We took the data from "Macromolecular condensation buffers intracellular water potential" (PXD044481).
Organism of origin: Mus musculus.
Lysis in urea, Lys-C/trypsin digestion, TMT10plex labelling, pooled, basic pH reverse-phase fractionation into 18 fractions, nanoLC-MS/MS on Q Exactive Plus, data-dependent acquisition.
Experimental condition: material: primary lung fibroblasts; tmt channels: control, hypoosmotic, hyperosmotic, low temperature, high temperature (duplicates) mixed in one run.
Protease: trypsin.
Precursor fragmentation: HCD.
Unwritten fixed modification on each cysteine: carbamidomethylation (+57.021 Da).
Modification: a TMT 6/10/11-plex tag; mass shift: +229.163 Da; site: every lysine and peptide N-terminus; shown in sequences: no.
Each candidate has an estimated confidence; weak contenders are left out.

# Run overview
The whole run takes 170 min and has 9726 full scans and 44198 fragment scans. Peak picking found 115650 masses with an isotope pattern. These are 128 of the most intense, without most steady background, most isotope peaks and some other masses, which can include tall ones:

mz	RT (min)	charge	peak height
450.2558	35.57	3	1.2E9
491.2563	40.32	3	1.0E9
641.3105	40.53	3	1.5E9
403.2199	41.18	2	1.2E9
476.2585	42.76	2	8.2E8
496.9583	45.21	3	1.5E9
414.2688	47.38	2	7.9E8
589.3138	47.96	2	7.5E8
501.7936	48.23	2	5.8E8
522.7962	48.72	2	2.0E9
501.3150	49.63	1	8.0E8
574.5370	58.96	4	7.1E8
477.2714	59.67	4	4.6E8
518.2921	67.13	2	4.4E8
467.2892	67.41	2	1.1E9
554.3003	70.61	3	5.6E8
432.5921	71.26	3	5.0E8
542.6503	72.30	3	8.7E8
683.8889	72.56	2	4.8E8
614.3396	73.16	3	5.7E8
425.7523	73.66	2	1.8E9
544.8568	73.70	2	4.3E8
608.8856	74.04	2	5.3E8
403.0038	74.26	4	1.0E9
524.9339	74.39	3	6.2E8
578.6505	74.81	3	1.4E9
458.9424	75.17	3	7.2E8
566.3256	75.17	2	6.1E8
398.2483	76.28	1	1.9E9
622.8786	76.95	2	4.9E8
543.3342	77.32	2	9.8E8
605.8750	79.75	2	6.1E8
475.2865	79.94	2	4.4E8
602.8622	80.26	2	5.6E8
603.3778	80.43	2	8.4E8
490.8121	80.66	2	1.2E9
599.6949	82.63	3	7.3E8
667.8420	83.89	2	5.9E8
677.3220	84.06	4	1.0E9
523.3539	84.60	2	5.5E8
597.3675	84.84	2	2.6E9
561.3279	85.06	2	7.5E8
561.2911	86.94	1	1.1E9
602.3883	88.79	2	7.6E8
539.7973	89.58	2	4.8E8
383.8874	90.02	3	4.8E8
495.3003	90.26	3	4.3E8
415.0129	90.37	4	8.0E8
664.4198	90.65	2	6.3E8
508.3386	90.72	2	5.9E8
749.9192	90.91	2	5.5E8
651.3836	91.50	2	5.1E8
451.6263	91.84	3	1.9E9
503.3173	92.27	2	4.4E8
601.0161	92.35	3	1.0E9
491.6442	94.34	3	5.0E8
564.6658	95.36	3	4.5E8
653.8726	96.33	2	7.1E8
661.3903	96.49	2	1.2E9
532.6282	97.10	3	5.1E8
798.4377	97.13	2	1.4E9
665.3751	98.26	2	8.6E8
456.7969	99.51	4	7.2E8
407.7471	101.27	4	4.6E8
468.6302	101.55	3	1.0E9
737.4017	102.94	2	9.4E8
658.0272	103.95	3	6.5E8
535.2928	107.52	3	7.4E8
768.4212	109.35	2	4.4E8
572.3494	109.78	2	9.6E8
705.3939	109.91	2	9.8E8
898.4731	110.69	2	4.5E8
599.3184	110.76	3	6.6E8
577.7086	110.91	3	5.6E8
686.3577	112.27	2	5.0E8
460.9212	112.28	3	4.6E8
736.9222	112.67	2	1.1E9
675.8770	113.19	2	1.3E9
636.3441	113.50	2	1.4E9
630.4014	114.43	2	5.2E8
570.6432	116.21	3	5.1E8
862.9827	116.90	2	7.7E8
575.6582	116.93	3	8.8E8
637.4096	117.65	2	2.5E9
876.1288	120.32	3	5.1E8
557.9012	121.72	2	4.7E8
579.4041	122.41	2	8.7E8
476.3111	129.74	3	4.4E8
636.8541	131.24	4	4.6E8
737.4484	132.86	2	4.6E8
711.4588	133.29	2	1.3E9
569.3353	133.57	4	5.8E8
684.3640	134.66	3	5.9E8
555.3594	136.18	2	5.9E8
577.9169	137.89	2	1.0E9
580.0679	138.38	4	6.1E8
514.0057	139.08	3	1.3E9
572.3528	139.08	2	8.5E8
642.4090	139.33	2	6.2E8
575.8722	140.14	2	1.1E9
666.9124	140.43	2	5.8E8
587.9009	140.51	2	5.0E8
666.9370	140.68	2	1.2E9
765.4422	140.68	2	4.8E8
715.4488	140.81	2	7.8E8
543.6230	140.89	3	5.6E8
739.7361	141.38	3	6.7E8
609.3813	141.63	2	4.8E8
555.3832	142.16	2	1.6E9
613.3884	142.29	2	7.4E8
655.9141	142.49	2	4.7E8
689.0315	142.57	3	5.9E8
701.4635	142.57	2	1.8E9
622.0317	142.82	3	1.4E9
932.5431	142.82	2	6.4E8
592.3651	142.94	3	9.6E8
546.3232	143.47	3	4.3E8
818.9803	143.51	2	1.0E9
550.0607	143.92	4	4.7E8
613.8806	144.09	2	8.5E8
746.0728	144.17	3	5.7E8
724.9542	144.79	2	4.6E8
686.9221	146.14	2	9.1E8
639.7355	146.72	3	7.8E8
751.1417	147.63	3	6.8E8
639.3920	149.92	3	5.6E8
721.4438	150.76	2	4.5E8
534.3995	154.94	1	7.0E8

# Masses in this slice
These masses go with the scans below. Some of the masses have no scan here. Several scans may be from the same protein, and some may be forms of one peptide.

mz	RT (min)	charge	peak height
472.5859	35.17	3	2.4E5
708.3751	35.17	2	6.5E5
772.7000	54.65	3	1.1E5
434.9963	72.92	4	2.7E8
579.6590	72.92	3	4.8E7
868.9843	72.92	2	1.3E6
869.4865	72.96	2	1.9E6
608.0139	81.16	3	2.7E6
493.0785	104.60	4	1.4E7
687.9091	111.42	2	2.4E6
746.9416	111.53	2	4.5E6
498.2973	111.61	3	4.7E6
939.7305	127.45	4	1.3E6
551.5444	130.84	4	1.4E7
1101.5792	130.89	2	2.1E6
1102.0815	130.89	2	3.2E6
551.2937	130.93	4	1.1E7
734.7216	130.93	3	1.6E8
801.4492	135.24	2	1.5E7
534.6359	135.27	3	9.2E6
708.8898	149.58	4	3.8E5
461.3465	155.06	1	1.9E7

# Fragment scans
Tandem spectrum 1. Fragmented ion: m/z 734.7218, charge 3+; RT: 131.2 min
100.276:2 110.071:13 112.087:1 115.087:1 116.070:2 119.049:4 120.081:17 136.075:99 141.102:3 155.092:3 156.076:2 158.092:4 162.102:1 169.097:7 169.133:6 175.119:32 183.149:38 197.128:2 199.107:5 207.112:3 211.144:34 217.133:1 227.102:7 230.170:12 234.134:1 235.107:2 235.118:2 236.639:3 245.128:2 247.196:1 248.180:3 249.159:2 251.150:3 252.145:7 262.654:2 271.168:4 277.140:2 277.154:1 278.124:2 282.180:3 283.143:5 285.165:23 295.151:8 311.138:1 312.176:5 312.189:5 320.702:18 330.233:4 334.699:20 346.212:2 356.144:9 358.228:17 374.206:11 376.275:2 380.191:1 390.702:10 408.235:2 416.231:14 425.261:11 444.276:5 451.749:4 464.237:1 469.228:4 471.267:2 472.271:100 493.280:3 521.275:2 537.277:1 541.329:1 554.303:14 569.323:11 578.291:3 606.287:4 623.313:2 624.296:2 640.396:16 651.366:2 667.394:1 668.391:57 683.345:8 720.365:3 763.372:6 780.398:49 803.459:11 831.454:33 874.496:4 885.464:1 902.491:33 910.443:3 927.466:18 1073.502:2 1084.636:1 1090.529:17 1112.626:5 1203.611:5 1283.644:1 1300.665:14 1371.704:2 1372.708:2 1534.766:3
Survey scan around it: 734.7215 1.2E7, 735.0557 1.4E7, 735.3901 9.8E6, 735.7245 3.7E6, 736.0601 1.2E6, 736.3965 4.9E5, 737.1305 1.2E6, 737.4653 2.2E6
Fragment assignments: 175.119 [y1 +R]; 312.176 [y2 +H]; 425.261 [y3 +L]; 554.303 [y4 +E]; 683.345 [y5 +E]; 780.398 [y6 +P]; 390.702 [y6²⁺]; 927.466 [y7 +F]; 464.237 [y7²⁺]; 1090.529 [y8 +Y]; 1203.611 [y9 +L]; 1300.665 [y10 +P]; 1371.704 [y11 +A]; 1534.766 [y12 +Y]; 358.228 [b1 +Q]; 472.271 [b2 +N]; 569.323 [b3 +P]; 668.391 [b4 +V]; 831.454 [b5 +Y]; 902.491 [b6 +A]; 1112.626 [b8 +PL]; 158.092 [y1-NH3]; 295.151 [y2-NH3]; 408.235 [y3-NH3]; 537.277 [y4-NH3]; 763.372 [y6-NH3]; 910.443 [y7-NH3]; 1073.502 [y8-NH3]; 1283.644 [y10-NH3]; 651.366 [b4-NH3]; 885.464 [b6-NH3]; 330.233 [a1]; 444.276 [a2]; 541.329 [a3]; 640.396 [a4]; 803.459 [a5]; 874.496 [a6]; 1084.636 [a8]; 141.102 [internal-AP-CO]; 169.097 [internal-AP]; 169.133 [internal-PV-CO]; 183.149 [internal-PL-CO]; 197.128 [internal-PV]; 199.107 [internal-PE-CO]; 207.112 [internal-YA-CO]; 211.144 [internal-PL]; 217.133 [internal-FP-CO]; 227.102 [internal-PE]; 235.107 [internal-YA]; 245.128 [internal-FP]; 249.159 [internal-LY-CO]; 251.150 [internal-LH]; 277.154 [internal-LY]; 282.180 [internal-APL]; 283.143 [internal-YF-CO]; 311.138 [internal-YF]; 356.144 [internal-PEE]; 374.206 [internal-PLY]; 380.191 [internal-ELH]; 469.228 [internal-PEEL]; 521.275 [internal-PLYF]; 606.287 [internal-PEELH]; 110.071 [imm H]; 112.087 [imm R-NH3]; 120.081 [imm F]; 136.075 [imm Y]; 230.170 [intact tag]; 1372.708 [y11+i]
Sequence: QNPVYAPLYFPEELHR (prob. 0.99)

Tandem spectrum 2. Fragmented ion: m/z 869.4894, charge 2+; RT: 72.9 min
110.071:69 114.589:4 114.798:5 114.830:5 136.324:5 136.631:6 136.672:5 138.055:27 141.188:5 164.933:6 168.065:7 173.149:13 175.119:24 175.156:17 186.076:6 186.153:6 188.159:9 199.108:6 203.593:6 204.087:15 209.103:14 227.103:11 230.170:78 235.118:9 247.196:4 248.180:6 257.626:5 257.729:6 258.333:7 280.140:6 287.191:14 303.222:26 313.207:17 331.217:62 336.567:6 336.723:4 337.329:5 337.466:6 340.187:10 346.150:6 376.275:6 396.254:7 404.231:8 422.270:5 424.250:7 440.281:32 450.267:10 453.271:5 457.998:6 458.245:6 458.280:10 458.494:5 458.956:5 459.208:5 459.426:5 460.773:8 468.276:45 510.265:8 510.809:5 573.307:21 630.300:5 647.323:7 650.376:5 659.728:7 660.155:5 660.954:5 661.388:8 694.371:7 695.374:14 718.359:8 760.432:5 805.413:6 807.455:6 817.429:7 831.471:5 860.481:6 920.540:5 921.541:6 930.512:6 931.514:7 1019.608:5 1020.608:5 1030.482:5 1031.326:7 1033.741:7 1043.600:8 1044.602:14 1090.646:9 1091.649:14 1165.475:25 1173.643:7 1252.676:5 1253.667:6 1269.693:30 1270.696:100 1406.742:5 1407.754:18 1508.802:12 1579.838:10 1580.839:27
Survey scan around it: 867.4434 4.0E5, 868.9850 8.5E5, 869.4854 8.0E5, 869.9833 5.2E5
Fragment assignments: 175.119 [y1 +R]; 510.265 [y4 +AYT]; 647.323 [y5 +H]; 718.359 [y6 +A]; 817.429 [y7 +V]; 930.512 [y8 +L]; 1043.600 [y9 +L]; 1269.693 [y11 +PE]; 1406.742 [y12 +H]; 331.217 [b1 +T]; 468.276 [b2 +H]; 694.371 [b4 +PE]; 807.455 [b5 +L]; 920.540 [b6 +L]; 460.773 [b6²⁺]; 1019.608 [b7 +V]; 1090.646 [b8 +A]; 630.300 [y5-NH3]; 1252.676 [y11-NH3]; 695.374 [y12-NH3²⁺]; 450.267 [b2-H2O]; 303.222 [a1]; 440.281 [a2]; 860.481 [precursor-NH3²⁺]; 280.140 [internal-AHA]; 340.187 [internal-PEL]; 453.271 [internal-PELL]; 110.071 [imm H]; 230.170 [intact tag]; 921.541 [b6+i]; 931.514 [y8+i]; 1020.608 [b7+i]; 1044.602 [y9+i]; 1091.649 [b8+i]; 1270.696 [y11+i]; 1407.754 [y12+i]
Sequence: THPELLVAHAYTR as its M+1 isotope (prob. 0.99)

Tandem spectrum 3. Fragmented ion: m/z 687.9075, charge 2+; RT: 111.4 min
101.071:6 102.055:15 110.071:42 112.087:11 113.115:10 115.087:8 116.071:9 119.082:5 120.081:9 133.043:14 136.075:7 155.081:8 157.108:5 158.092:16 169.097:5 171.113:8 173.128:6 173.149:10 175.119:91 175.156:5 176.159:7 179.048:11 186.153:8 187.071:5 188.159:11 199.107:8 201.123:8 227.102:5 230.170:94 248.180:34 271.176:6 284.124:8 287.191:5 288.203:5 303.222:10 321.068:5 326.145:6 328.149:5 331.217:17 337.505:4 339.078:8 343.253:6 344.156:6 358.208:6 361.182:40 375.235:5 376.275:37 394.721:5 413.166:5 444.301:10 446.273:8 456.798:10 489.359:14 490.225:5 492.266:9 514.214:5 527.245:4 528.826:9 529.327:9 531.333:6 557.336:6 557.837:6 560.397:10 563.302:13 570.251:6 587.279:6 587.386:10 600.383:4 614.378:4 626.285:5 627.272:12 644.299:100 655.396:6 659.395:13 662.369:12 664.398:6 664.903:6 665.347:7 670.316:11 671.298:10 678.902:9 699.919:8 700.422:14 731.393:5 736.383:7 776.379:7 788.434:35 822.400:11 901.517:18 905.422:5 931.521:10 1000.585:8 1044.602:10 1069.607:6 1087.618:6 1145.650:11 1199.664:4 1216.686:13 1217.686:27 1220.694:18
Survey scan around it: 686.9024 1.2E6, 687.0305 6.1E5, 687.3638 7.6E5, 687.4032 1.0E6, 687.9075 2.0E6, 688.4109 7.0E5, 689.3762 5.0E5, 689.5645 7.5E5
Fragment assignments: 175.119 [y1 +R]; 288.203 [y2 +L]; 375.235 [y3 +S]; 587.386 [y5 +LV]; 931.521 [y8 +SQE]; 1044.602 [y9 +L]; 331.217 [b1 +T]; 444.301 [b2 +L]; 531.333 [b3 +S]; 659.395 [b4 +Q]; 788.434 [b5 +E]; 901.517 [b6 +L]; 1000.585 [b7 +V]; 1087.618 [b8 +S]; 157.108 [y1-H2O]; 158.092 [y1-NH3]; 271.176 [y2-NH3]; 358.208 [y3-NH3]; 1069.607 [b8-H2O]; 303.222 [a1]; 678.902 [precursor-H2O²⁺]; 101.071 [imm Q]; 102.055 [imm E]; 112.087 [imm R-NH3]; 230.170 [intact tag]
Sequence: TLSQELVSLR (prob. 0.99)

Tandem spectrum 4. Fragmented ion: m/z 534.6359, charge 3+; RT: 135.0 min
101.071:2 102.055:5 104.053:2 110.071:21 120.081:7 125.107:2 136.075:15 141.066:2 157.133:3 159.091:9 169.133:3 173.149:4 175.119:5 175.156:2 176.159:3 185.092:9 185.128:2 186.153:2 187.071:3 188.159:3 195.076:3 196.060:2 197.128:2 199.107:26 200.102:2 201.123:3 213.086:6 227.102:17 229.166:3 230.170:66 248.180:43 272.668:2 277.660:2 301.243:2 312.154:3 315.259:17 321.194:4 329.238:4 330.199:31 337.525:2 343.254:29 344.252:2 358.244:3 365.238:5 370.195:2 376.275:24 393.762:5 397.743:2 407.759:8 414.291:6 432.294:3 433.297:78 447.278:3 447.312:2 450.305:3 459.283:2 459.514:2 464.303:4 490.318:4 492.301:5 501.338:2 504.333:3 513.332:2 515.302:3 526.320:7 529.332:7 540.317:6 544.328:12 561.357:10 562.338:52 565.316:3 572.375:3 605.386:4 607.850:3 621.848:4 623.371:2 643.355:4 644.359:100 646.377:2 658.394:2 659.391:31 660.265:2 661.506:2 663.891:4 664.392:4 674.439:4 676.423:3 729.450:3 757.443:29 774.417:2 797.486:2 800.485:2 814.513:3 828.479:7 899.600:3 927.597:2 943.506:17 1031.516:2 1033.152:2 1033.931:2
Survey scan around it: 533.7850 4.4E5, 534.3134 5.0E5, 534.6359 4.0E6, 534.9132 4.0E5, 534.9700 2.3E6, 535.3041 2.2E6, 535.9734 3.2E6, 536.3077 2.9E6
Fragment assignments: 376.275 [y1 +K]; 433.297 [y2 +G]; 562.338 [y3 +E]; 659.391 [y4 +P]; 330.199 [y4²⁺]; 774.417 [y5 +D]; 343.254 [b1 +I]; 529.332 [b2 +W]; 644.359 [b3 +D]; 757.443 [b4 +L]; 828.479 [b5 +A]; 943.506 [b6 +D]; 544.328 [y3-H2O]; 272.668 [y3-H2O²⁺]; 321.194 [y4-H2O²⁺]; 315.259 [a1]; 501.338 [a2]; 729.450 [a4]; 800.485 [a5]; 157.133 [internal-LA-CO]; 185.092 [internal-DP-CO]; 185.128 [internal-LA]; 187.071 [internal-AD]; 199.107 [internal-PE-CO]; 213.086 [internal-DP]; 227.102 [internal-PE]; 102.055 [imm E]; 159.091 [imm W]; 230.170 [intact tag]
Sequence: IWDLADPEGK (prob. 0.99)

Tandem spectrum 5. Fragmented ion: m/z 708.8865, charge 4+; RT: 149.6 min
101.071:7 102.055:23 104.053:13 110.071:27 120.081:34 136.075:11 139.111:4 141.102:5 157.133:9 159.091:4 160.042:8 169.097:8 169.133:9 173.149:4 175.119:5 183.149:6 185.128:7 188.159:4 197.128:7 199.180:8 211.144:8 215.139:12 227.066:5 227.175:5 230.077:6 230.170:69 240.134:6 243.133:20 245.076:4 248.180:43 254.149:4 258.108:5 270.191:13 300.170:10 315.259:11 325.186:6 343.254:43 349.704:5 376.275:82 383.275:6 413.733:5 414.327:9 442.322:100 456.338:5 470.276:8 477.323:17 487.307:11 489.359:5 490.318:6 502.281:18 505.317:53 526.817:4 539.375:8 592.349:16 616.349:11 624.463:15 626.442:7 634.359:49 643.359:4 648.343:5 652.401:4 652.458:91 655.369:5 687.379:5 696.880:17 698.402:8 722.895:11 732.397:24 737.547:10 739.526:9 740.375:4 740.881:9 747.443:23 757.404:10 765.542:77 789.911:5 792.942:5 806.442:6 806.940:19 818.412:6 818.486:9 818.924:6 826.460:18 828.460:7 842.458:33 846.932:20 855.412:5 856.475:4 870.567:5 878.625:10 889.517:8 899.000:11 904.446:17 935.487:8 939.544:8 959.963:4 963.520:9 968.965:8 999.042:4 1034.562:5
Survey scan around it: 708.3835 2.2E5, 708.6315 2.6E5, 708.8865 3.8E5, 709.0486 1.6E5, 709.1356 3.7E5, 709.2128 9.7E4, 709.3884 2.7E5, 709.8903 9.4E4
Fragment assignments: 376.275 [y1 +K]; 477.323 [y2 +T]; 592.349 [y3 +D]; 806.442 [y5 +DV]; 935.487 [y6 +E]; 1034.562 [y7 +V]; 502.281 [b3 +NSA]; 698.402 [b5 +PV]; 826.460 [b6 +Q]; 939.544 [b7 +I]; 818.412 [y12-NH3²⁺]; 101.071 [imm Q]; 102.055 [imm E]; 136.075 [imm Y]; 230.170 [intact tag]
Sequence: NSAPVQILQEYVNLVEDVDTK (prob. 0.90)

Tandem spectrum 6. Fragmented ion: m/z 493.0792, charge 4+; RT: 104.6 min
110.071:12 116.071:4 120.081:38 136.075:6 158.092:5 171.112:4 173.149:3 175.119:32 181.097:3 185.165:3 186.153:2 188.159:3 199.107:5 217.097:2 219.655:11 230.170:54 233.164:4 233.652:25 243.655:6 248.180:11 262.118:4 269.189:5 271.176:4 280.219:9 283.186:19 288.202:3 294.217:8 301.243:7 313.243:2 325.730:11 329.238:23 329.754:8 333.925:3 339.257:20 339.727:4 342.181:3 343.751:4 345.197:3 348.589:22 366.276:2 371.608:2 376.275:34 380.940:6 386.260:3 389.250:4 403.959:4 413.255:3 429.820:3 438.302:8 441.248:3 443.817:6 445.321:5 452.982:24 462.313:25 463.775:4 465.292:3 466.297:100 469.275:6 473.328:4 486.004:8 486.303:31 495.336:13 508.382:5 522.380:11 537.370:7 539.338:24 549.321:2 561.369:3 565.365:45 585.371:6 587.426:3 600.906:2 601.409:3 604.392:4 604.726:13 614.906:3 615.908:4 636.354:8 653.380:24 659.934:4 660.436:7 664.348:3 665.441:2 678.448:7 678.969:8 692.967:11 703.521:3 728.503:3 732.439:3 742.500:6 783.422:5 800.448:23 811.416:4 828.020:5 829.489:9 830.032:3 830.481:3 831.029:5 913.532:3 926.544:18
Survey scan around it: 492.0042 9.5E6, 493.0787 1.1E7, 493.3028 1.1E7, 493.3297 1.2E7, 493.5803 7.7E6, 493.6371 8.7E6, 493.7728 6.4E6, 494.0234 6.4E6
Fragment assignments: 175.119 [y1 +R]; 288.202 [y2 +I]; 389.250 [y3 +T]; 486.303 [y4 +P]; 243.655 [y4²⁺]; 585.371 [y5 +V]; 732.439 [y6 +F]; 829.489 [y7 +P]; 926.544 [y8 +P]; 463.775 [y8²⁺]; 587.426 [b1 +K]; 294.217 [b1²⁺]; 343.751 [b2²⁺ +V]; 522.380 [b3²⁺ +K]; 348.589 [b3³⁺]; 380.940 [b4³⁺ +P]; 692.967 [b6²⁺ +PF]; 462.313 [b6³⁺]; 742.500 [b7²⁺ +V]; 495.336 [b7³⁺]; 561.369 [b9³⁺ +PT]; 158.092 [y1-NH3]; 271.176 [y2-NH3]; 469.275 [y4-NH3]; 342.181 [internal-PPF]; 441.248 [internal-PPFV]; 120.081 [imm F]; 230.170 [intact tag]
Sequence: KVKPPFVPTIR (prob. 0.99)
Further peaks fit a co-eluting peptide: VHVIFNYK (3+, m/z 493.30): 376.275 [y1]; 466.297 [b2]; 539.338 [y2]; 565.365 [b3]; 653.380 [y3]; 678.448 [b4]; 800.448 [y4]; 913.532 [y5]

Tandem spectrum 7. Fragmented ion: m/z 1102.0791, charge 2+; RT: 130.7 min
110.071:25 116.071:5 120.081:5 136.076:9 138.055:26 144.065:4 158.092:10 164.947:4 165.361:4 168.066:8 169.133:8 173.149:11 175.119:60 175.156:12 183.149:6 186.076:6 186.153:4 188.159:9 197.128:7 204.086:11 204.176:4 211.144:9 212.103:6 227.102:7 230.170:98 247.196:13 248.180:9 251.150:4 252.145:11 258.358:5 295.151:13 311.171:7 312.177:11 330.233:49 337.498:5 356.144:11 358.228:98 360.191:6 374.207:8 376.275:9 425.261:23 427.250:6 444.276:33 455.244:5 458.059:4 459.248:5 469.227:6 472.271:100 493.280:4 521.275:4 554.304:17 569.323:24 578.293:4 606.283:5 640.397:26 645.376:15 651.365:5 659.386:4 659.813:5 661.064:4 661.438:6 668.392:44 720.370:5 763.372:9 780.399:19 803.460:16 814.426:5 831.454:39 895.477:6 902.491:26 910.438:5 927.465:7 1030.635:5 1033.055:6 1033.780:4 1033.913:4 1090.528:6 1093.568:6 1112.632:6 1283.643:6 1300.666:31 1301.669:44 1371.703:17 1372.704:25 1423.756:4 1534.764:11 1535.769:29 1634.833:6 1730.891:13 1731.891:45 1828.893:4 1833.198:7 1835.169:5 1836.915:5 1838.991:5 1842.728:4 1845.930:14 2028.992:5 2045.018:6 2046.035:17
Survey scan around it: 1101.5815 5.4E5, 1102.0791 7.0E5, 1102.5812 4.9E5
Fragment assignments: 175.119 [y1 +R]; 312.177 [y2 +H]; 425.261 [y3 +L]; 554.304 [y4 +E]; 780.399 [y6 +PE]; 927.465 [y7 +F]; 1090.528 [y8 +Y]; 1300.666 [y10 +PL]; 1371.703 [y11 +A]; 1534.764 [y12 +Y]; 1730.891 [y14 +PV]; 358.228 [b1 +Q]; 472.271 [b2 +N]; 569.323 [b3 +P]; 668.392 [b4 +V]; 831.454 [b5 +Y]; 902.491 [b6 +A]; 1112.632 [b8 +PL]; 158.092 [y1-NH3]; 295.151 [y2-NH3]; 763.372 [y6-NH3]; 910.438 [y7-NH3]; 1283.643 [y10-NH3]; 455.244 [b2-NH3]; 651.365 [b4-NH3]; 814.426 [b5-NH3]; 330.233 [a1]; 444.276 [a2]; 640.397 [a4]; 803.460 [a5]; 169.133 [internal-PV-CO]; 183.149 [internal-PL-CO]; 197.128 [internal-PV]; 211.144 [internal-PL]; 212.103 [internal-NP]; 227.102 [internal-PE]; 251.150 [internal-LH]; 311.171 [internal-NPV]; 356.144 [internal-PEE]; 360.191 [internal-PVY]; 374.207 [internal-PLY]; 469.227 [internal-PEEL]; 521.275 [internal-PLYF]; 606.283 [internal-PEELH]; 110.071 [imm H]; 120.081 [imm F]; 136.076 [imm Y]; 230.170 [intact tag]; 1301.669 [y10+i]; 1372.704 [y11+i]; 1535.769 [y12+i]; 1731.891 [y14+i]
Sequence: QNPVYAPLYFPEELHR as its M+1 isotope (prob. 0.99)

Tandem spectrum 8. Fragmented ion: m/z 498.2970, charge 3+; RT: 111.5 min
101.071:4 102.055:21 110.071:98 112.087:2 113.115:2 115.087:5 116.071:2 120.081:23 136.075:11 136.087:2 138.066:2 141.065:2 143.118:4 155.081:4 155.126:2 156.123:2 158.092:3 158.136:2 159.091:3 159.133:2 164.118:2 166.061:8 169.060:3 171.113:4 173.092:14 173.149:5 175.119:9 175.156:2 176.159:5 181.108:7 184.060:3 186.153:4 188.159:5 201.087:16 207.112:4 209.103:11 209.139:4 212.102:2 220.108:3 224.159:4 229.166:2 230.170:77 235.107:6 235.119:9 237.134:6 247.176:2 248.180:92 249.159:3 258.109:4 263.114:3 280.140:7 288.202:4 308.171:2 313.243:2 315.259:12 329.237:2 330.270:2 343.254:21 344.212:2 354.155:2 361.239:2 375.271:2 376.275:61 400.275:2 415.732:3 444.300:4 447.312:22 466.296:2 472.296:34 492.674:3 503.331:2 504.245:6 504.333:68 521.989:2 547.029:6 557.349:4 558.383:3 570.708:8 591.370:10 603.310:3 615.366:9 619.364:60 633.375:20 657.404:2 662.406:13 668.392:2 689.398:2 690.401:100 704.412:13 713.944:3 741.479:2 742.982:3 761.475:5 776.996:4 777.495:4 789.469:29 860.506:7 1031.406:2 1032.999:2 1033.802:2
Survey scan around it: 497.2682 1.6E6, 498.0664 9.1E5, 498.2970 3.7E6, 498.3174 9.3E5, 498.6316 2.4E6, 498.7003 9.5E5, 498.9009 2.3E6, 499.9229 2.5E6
Fragment assignments: 376.275 [y1 +K]; 447.312 [y2 +A]; 224.159 [y2²⁺]; 504.333 [y3 +G]; 633.375 [y4 +E]; 704.412 [y5 +A]; 343.254 [b1 +I]; 472.296 [b2 +E]; 619.364 [b3 +F]; 690.401 [b4 +A]; 789.469 [b5 +V]; 860.506 [b6 +A]; 615.366 [y4-H2O]; 315.259 [a1]; 444.300 [a2]; 591.370 [a3]; 662.406 [a4]; 761.475 [a5]; 143.118 [internal-AV-CO]; 171.113 [internal-AV]; 173.092 [internal-AE-CO]; 201.087 [internal-AE]; 258.109 [internal-AEG]; 102.055 [imm E]; 120.081 [imm F]; 230.170 [intact tag]
Sequence: IEFAVAEGAK (prob. 0.99)

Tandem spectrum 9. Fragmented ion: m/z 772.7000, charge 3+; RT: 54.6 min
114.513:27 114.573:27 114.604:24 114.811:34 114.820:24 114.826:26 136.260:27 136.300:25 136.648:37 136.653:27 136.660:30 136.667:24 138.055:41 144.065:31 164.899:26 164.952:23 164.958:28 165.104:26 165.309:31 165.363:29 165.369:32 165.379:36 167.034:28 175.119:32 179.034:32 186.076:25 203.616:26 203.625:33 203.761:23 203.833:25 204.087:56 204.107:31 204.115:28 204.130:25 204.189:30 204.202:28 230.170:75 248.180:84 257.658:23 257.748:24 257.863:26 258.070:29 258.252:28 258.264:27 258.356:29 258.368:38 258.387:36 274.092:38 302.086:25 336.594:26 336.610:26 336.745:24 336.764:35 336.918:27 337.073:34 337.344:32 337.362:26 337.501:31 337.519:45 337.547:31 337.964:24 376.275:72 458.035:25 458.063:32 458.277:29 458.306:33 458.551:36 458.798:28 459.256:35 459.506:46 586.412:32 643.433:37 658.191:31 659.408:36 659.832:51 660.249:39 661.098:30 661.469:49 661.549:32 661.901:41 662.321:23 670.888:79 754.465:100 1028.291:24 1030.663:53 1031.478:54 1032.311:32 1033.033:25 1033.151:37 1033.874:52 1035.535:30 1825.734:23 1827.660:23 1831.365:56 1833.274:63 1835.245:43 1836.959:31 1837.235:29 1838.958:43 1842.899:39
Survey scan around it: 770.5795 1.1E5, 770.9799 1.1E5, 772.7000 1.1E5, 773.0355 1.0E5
Fragment assignments: no assignments
Sequence: none found

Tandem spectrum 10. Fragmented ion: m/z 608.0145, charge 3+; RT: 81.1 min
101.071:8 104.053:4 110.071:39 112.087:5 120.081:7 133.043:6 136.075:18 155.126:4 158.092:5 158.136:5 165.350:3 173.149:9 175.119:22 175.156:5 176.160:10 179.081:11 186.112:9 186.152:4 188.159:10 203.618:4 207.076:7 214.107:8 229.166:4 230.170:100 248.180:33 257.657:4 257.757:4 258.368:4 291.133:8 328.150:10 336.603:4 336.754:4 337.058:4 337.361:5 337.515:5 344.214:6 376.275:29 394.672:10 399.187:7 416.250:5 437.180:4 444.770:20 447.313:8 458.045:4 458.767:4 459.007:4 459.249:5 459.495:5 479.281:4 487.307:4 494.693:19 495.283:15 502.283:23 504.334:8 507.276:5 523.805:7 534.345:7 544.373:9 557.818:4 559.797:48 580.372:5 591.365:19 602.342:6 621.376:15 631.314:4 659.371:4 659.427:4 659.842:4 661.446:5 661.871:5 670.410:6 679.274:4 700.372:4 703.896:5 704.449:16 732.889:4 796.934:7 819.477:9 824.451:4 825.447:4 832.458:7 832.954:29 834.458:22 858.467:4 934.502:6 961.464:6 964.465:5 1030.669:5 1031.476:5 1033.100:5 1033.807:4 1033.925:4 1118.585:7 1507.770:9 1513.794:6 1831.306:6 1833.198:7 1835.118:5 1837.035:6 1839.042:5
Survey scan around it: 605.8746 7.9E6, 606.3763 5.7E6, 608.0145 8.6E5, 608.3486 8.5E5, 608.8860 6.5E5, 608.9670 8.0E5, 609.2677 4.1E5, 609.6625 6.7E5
Fragment assignments: 376.275 [y1 +K]; 504.334 [y2 +Q]; 591.365 [y3 +S]; 704.449 [y4 +I]; 819.477 [y5 +D]; 934.502 [y6 +D]; 703.896 [y8²⁺ +KD]; 416.250 [b1 +W]; 444.770 [b3²⁺ +KD]; 502.283 [b4²⁺ +D]; 1118.585 [b5 +D]; 559.797 [b5²⁺]; 487.307 [y2-NH3]; 344.214 [y4-NH3²⁺]; 602.342 [precursor-NH3³⁺]; 101.071 [imm Q]; 230.170 [intact tag]
Sequence: WKDDDISQK (prob. 0.99)

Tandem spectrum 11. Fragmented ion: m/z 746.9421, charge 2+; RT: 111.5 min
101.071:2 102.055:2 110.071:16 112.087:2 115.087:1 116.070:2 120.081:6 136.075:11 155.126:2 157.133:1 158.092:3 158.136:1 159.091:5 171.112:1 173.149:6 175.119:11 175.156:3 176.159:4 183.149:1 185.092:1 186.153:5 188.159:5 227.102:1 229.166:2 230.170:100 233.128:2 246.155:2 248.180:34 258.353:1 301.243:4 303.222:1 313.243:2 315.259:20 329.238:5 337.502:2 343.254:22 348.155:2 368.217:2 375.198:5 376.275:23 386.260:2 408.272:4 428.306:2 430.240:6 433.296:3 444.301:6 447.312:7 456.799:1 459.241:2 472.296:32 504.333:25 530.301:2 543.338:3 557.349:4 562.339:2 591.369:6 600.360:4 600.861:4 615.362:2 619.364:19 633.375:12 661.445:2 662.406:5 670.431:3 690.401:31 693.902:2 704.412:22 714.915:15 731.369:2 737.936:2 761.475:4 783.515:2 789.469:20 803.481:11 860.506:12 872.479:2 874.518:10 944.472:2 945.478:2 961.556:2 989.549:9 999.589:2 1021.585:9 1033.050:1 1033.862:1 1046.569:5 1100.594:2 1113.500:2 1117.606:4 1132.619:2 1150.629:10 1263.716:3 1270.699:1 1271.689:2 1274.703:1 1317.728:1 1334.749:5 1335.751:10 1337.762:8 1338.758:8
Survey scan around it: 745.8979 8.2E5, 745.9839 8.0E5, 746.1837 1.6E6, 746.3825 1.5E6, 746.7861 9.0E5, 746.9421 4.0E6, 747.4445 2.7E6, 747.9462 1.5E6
The same neutral mass as scan 8, at another charge and at about the same time. The peaks in common include that scan's b4, b5, b6, y1, y2, y3, y4 and y5.
Fragment assignments: 376.275 [y1 +K]; 447.312 [y2 +A]; 504.333 [y3 +G]; 633.375 [y4 +E]; 704.412 [y5 +A]; 803.481 [y6 +V]; 874.518 [y7 +A]; 1021.585 [y8 +F]; 1150.629 [y9 +E]; 343.254 [b1 +I]; 472.296 [b2 +E]; 619.364 [b3 +F]; 690.401 [b4 +A]; 789.469 [b5 +V]; 860.506 [b6 +A]; 989.549 [b7 +E]; 1046.569 [b8 +G]; 1117.606 [b9 +A]; 615.362 [y4-H2O]; 1132.619 [y9-H2O]; 315.259 [a1]; 444.301 [a2]; 591.369 [a3]; 662.406 [a4]; 761.475 [a5]; 961.556 [a7]; 737.936 [precursor-H2O²⁺]; 171.112 [internal-AV]; 348.155 [internal-EFA]; 102.055 [imm E]; 120.081 [imm F]; 230.170 [intact tag]
Sequence: IEFAVAEGAK (prob. 0.99)

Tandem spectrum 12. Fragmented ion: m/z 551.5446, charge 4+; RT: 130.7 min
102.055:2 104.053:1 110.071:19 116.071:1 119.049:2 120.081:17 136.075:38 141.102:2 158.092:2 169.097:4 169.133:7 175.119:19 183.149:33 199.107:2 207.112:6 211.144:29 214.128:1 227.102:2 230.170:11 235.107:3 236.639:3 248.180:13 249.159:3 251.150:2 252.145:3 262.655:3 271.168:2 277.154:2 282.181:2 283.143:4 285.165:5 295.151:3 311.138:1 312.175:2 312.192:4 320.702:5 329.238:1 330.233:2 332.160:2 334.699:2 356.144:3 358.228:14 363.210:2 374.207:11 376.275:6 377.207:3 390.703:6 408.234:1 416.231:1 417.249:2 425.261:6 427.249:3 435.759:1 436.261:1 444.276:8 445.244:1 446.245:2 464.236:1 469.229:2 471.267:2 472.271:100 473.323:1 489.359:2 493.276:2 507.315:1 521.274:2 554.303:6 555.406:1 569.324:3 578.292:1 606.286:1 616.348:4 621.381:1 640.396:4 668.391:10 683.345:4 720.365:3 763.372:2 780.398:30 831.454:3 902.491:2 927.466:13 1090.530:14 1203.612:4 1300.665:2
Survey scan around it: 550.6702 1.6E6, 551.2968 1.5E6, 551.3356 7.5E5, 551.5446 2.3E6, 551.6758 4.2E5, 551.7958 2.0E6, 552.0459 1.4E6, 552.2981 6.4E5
Fragment assignments: 175.119 [y1 +R]; 312.175 [y2 +H]; 425.261 [y3 +L]; 554.303 [y4 +E]; 683.345 [y5 +E]; 780.398 [y6 +P]; 390.703 [y6²⁺]; 927.466 [y7 +F]; 464.236 [y7²⁺]; 1090.530 [y8 +Y]; 1203.612 [y9 +L]; 1300.665 [y10 +P]; 358.228 [b1 +Q]; 472.271 [b2 +N]; 569.324 [b3 +P]; 668.391 [b4 +V]; 831.454 [b5 +Y]; 902.491 [b6 +A]; 158.092 [y1-NH3]; 295.151 [y2-NH3]; 408.234 [y3-NH3]; 763.372 [y6-NH3]; 330.233 [a1]; 444.276 [a2]; 640.396 [a4]; 141.102 [internal-AP-CO]; 169.097 [internal-AP]; 183.149 [internal-PL-CO]; 199.107 [internal-PE-CO]; 207.112 [internal-YA-CO]; 211.144 [internal-PL]; 227.102 [internal-PE]; 235.107 [internal-YA]; 249.159 [internal-LY-CO]; 251.150 [internal-LH]; 277.154 [internal-LY]; 282.181 [internal-APL]; 283.143 [internal-YF-CO]; 311.138 [internal-YF]; 332.160 [internal-YAP]; 356.144 [internal-PEE]; 374.207 [internal-PLY]; 445.244 [internal-YAPL]; 469.229 [internal-PEEL]; 521.274 [internal-PLYF]; 606.286 [internal-PEELH]; 102.055 [imm E]; 110.071 [imm H]; 120.081 [imm F]; 136.075 [imm Y]; 230.170 [intact tag]
Sequence: QNPVYAPLYFPEELHR as its M+1 isotope (prob. 0.99)

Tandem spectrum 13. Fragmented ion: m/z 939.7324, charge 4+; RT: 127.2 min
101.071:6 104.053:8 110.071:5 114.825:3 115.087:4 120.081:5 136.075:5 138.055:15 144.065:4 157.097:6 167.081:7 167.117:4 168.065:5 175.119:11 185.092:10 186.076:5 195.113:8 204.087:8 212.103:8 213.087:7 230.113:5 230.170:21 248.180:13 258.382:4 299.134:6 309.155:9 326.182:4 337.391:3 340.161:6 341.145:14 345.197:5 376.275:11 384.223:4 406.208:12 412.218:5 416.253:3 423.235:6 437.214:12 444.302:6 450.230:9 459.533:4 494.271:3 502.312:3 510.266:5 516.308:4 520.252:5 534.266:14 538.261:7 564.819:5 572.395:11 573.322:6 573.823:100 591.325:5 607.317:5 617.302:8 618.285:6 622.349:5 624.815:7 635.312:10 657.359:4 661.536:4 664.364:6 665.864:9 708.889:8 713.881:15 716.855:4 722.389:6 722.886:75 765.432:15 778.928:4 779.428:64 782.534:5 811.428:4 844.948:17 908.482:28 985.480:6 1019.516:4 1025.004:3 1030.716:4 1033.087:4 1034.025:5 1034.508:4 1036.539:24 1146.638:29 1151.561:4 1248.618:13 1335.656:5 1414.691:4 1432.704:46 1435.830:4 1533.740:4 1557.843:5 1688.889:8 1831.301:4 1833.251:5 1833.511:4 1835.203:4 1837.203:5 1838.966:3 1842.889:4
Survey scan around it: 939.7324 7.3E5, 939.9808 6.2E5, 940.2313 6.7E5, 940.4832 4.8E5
Fragment assignments: 175.119 [y1 +R]; 450.230 [y4 +STS]; 664.364 [y6 +TL]; 811.428 [y7 +F]; 908.482 [y8 +P]; 1036.539 [y9 +Q]; 1151.561 [y10 +D]; 1248.618 [y11 +P]; 624.815 [y11²⁺]; 1335.656 [y12 +S]; 1432.704 [y13 +P]; 716.855 [y13²⁺]; 1533.740 [y14 +T]; 985.480 [y18²⁺]; 345.197 [b1 +D]; 416.253 [b3²⁺ +KE]; 516.308 [b5²⁺ +SL]; 1146.638 [b6 +D]; 573.823 [b6²⁺]; 622.349 [b7²⁺ +P]; 665.864 [b8²⁺ +S]; 722.886 [b9²⁺ +N]; 1557.843 [b10 +L]; 779.428 [b10²⁺]; 1688.889 [b11 +M]; 844.948 [b11²⁺]; 1019.516 [y9-NH3]; 1414.691 [y13-H2O]; 1025.004 [y19-H2O²⁺]; 564.819 [b6-H2O²⁺]; 713.881 [b9-H2O²⁺]; 157.097 [internal-PS-CO]; 167.081 [internal-PS-H2O]; 167.117 [internal-PP-CO]; 185.092 [internal-PS]; 195.113 [internal-PP]; 212.103 [internal-PN]; 213.087 [internal-DP]; 230.113 [internal-QT]; 299.134 [internal-PSN]; 309.155 [internal-PPN]; 340.161 [internal-PNQ]; 341.145 [internal-PDQ]; 406.208 [internal-PPPN]; 412.218 [internal-PSNL]; 437.214 [internal-PPNQ]; 534.266 [internal-PPPNQ]; 538.261 [internal-PPNQT]; 635.312 [internal-PPPNQT]; 101.071 [imm Q]; 104.053 [imm M]; 120.081 [imm F]; 230.170 [intact tag]
Sequence: DKESLDPSNLMPPPNQTPSPDQPFTLSTSR as its M+1 isotope (prob. 0.98)

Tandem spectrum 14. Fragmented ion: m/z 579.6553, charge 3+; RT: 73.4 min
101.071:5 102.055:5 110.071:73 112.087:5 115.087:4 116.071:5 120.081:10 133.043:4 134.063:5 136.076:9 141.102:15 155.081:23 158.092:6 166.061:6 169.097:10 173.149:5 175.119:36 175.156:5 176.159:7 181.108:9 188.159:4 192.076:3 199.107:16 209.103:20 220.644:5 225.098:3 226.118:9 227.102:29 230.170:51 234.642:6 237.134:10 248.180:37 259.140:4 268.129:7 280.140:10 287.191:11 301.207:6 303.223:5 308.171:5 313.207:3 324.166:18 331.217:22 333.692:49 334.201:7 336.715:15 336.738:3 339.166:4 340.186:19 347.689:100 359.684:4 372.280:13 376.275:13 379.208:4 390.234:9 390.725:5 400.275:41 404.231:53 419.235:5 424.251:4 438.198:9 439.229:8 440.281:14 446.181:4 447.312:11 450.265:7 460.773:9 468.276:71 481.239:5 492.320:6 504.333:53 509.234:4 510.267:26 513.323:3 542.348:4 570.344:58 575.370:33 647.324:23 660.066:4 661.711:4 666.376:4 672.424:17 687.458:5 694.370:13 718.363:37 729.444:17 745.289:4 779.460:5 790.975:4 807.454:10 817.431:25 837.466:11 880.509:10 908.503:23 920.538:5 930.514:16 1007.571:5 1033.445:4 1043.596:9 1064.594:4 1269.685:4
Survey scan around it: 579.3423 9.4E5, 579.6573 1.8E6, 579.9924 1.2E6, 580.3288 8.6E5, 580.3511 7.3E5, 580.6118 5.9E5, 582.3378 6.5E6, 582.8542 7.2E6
Fragment assignments: 175.119 [y1 +R]; 439.229 [y3 +YT]; 510.267 [y4 +A]; 647.324 [y5 +H]; 324.166 [y5²⁺]; 718.363 [y6 +A]; 359.684 [y6²⁺]; 817.431 [y7 +V]; 930.514 [y8 +L]; 1043.596 [y9 +L]; 1269.685 [y11 +PE]; 331.217 [b1 +T]; 468.276 [b2 +H]; 234.642 [b2²⁺]; 694.370 [b4 +PE]; 347.689 [b4²⁺]; 807.454 [b5 +L]; 404.231 [b5²⁺]; 920.538 [b6 +L]; 460.773 [b6²⁺]; 158.092 [y1-NH3]; 259.140 [y2-NH3]; 450.265 [b2-H2O]; 303.223 [a1]; 440.281 [a2]; 666.376 [a4]; 779.460 [a5]; 181.108 [internal-AH-CO]; 199.107 [internal-PE-CO]; 209.103 [internal-AH]; 227.102 [internal-PE]; 280.140 [internal-AHA]; 308.171 [internal-VAH]; 340.186 [internal-PEL]; 379.208 [internal-VAHA]; 102.055 [imm E]; 110.071 [imm H]; 112.087 [imm R-NH3]; 136.076 [imm Y]; 230.170 [intact tag]
Sequence: THPELLVAHAYTR (prob. 0.90)

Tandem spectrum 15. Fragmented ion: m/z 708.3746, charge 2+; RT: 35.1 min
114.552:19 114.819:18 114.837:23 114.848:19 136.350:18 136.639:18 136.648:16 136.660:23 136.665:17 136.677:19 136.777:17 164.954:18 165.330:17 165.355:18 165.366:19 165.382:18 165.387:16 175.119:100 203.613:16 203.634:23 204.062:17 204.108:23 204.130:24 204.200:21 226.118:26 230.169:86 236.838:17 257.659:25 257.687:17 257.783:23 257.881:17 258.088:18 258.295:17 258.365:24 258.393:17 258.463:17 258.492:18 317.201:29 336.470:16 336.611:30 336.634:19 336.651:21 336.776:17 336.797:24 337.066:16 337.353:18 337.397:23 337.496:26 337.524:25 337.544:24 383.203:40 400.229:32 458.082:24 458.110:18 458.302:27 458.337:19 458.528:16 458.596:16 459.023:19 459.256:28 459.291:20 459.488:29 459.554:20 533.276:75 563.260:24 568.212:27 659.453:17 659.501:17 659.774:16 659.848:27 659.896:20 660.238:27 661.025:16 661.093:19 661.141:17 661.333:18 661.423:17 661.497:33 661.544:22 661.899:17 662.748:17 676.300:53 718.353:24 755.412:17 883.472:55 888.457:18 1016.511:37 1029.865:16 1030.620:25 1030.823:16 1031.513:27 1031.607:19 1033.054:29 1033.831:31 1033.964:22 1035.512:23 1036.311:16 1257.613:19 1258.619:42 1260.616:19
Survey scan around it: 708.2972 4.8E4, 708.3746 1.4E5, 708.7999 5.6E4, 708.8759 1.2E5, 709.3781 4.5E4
Fragment assignments: 175.119 [y1 +R]; 400.229 [y3 +PQ]; 755.412 [y7]; 883.472 [y8 +Q]; 317.201 [b1 +S]; 533.276 [b3 +TD]; 661.333 [b4 +Q]; 718.353 [b5 +G]; 888.457 [b7 +LG]; 1016.511 [b8 +Q]; 383.203 [y3-NH3]; 230.169 [intact tag]
Sequence: STDQGLGQPQR (prob. 0.99)

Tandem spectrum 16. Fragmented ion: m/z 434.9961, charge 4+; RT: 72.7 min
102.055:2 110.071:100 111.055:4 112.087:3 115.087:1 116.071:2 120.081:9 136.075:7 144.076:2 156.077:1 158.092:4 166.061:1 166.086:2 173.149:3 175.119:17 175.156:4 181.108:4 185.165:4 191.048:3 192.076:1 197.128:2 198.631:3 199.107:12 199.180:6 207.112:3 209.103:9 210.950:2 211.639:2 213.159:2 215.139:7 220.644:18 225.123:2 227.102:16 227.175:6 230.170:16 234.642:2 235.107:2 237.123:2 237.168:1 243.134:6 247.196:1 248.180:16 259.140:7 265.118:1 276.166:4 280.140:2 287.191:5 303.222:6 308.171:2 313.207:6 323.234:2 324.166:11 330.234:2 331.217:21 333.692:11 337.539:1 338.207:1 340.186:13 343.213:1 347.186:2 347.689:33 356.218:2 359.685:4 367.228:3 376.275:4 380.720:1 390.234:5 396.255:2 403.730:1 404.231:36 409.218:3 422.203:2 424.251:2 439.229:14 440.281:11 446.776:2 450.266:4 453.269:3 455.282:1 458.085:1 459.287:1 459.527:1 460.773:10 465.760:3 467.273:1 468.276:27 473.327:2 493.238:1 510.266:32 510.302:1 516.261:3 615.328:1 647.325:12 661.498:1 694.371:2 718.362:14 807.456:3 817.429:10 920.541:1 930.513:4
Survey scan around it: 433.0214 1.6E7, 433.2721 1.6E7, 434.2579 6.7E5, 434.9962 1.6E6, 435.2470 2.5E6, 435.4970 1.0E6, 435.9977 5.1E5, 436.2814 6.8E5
Same neutral mass as scan 14, in a different charge state. The peaks in common include scan 14's y3, y4, y5, y5²⁺, y6, y6²⁺, y7 and y8.
Fragment assignments: 175.119 [y1 +R]; 276.166 [y2 +T]; 439.229 [y3 +Y]; 510.266 [y4 +A]; 647.325 [y5 +H]; 324.166 [y5²⁺]; 718.362 [y6 +A]; 359.685 [y6²⁺]; 817.429 [y7 +V]; 409.218 [y7²⁺]; 930.513 [y8 +L]; 465.760 [y8²⁺]; 331.217 [b1 +T]; 468.276 [b2 +H]; 234.642 [b2²⁺]; 694.371 [b4 +PE]; 347.689 [b4²⁺]; 807.456 [b5 +L]; 404.231 [b5²⁺]; 920.541 [b6 +L]; 460.773 [b6²⁺]; 510.302 [b7²⁺ +V]; 158.092 [y1-NH3]; 259.140 [y2-NH3]; 422.203 [y3-NH3]; 493.238 [y4-NH3]; 450.266 [b2-H2O]; 303.222 [a1]; 440.281 [a2]; 181.108 [internal-AH-CO]; 185.165 [internal-LV-CO]; 199.107 [internal-PE-CO]; 199.180 [internal-LL-CO]; 207.112 [internal-AY-CO]; 209.103 [internal-AH]; 213.159 [internal-LV]; 215.139 [internal-EL-CO]; 225.123 [internal-EL-H2O]; 227.102 [internal-PE]; 227.175 [internal-LL]; 235.107 [internal-AY]; 237.123 [internal-YT-CO]; 243.134 [internal-EL]; 265.118 [internal-YT]; 280.140 [internal-AHA]; 308.171 [internal-VAH]; 338.207 [internal-ELL-H2O]; 340.186 [internal-PEL]; 356.218 [internal-ELL]; 453.269 [internal-PELL]; 102.055 [imm E]; 110.071 [imm H]; 112.087 [imm R-NH3]; 136.075 [imm Y]; 230.170 [intact tag]
Sequence: THPELLVAHAYTR (prob. 0.99)

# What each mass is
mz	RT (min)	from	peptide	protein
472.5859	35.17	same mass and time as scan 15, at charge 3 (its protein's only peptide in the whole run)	STDQGLGQPQR	Tgfbr3 (rests on one peptide)
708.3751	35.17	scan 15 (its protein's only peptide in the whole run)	STDQGLGQPQR	Tgfbr3 (rests on one peptide)
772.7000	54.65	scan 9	not assigned	-
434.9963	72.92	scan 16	THPELLVAHAYTR	Hmox1
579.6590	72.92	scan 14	THPELLVAHAYTR	Hmox1
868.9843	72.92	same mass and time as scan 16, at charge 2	THPELLVAHAYTR	Hmox1
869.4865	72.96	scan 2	THPELLVAHAYTR as its M+1 isotope	Hmox1
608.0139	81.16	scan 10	WKDDDISQK	Hccs
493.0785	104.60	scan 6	KVKPPFVPTIR	Pkn2
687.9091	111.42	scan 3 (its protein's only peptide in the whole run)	TLSQELVSLR	Mtus1 (rests on one peptide)
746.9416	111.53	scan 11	IEFAVAEGAK	Pkn2
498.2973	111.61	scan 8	IEFAVAEGAK	Pkn2
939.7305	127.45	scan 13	DKESLDPSNLMPPPNQTPSPDQPFTLSTSR as its M+1 isotope	Hccs
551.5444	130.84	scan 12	QNPVYAPLYFPEELHR as its M+1 isotope	Hmox1
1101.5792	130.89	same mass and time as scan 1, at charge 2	QNPVYAPLYFPEELHR	Hmox1
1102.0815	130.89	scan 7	QNPVYAPLYFPEELHR as its M+1 isotope	Hmox1
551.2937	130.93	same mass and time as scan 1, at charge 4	QNPVYAPLYFPEELHR	Hmox1
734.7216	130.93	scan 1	QNPVYAPLYFPEELHR	Hmox1
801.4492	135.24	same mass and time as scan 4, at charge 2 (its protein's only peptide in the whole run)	IWDLADPEGK	Eps15l1 (rests on one peptide)
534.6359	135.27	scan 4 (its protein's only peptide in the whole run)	IWDLADPEGK	Eps15l1 (rests on one peptide)
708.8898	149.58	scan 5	NSAPVQILQEYVNLVEDVDTK	Vipas39
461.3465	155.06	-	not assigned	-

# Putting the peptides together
- Scans 1, 2, 7, 12, 14 and 16: 2 peptides of Heme oxygenase 1 (Hmox1, P14901). These scans cover residues 70-85 and 124-136 of its 289 residues.
- Scans 6, 8 and 11: 2 peptides of Serine/threonine-protein kinase N2 (Pkn2, Q8BWW9). These scans cover residues 228-237 and 927-937 of its 983 residues.
- Scans 10 and 13: 2 peptides of Holocytochrome c-type synthase (Hccs, P53702). These scans cover residues 79-108 and 141-149 of its 272 residues.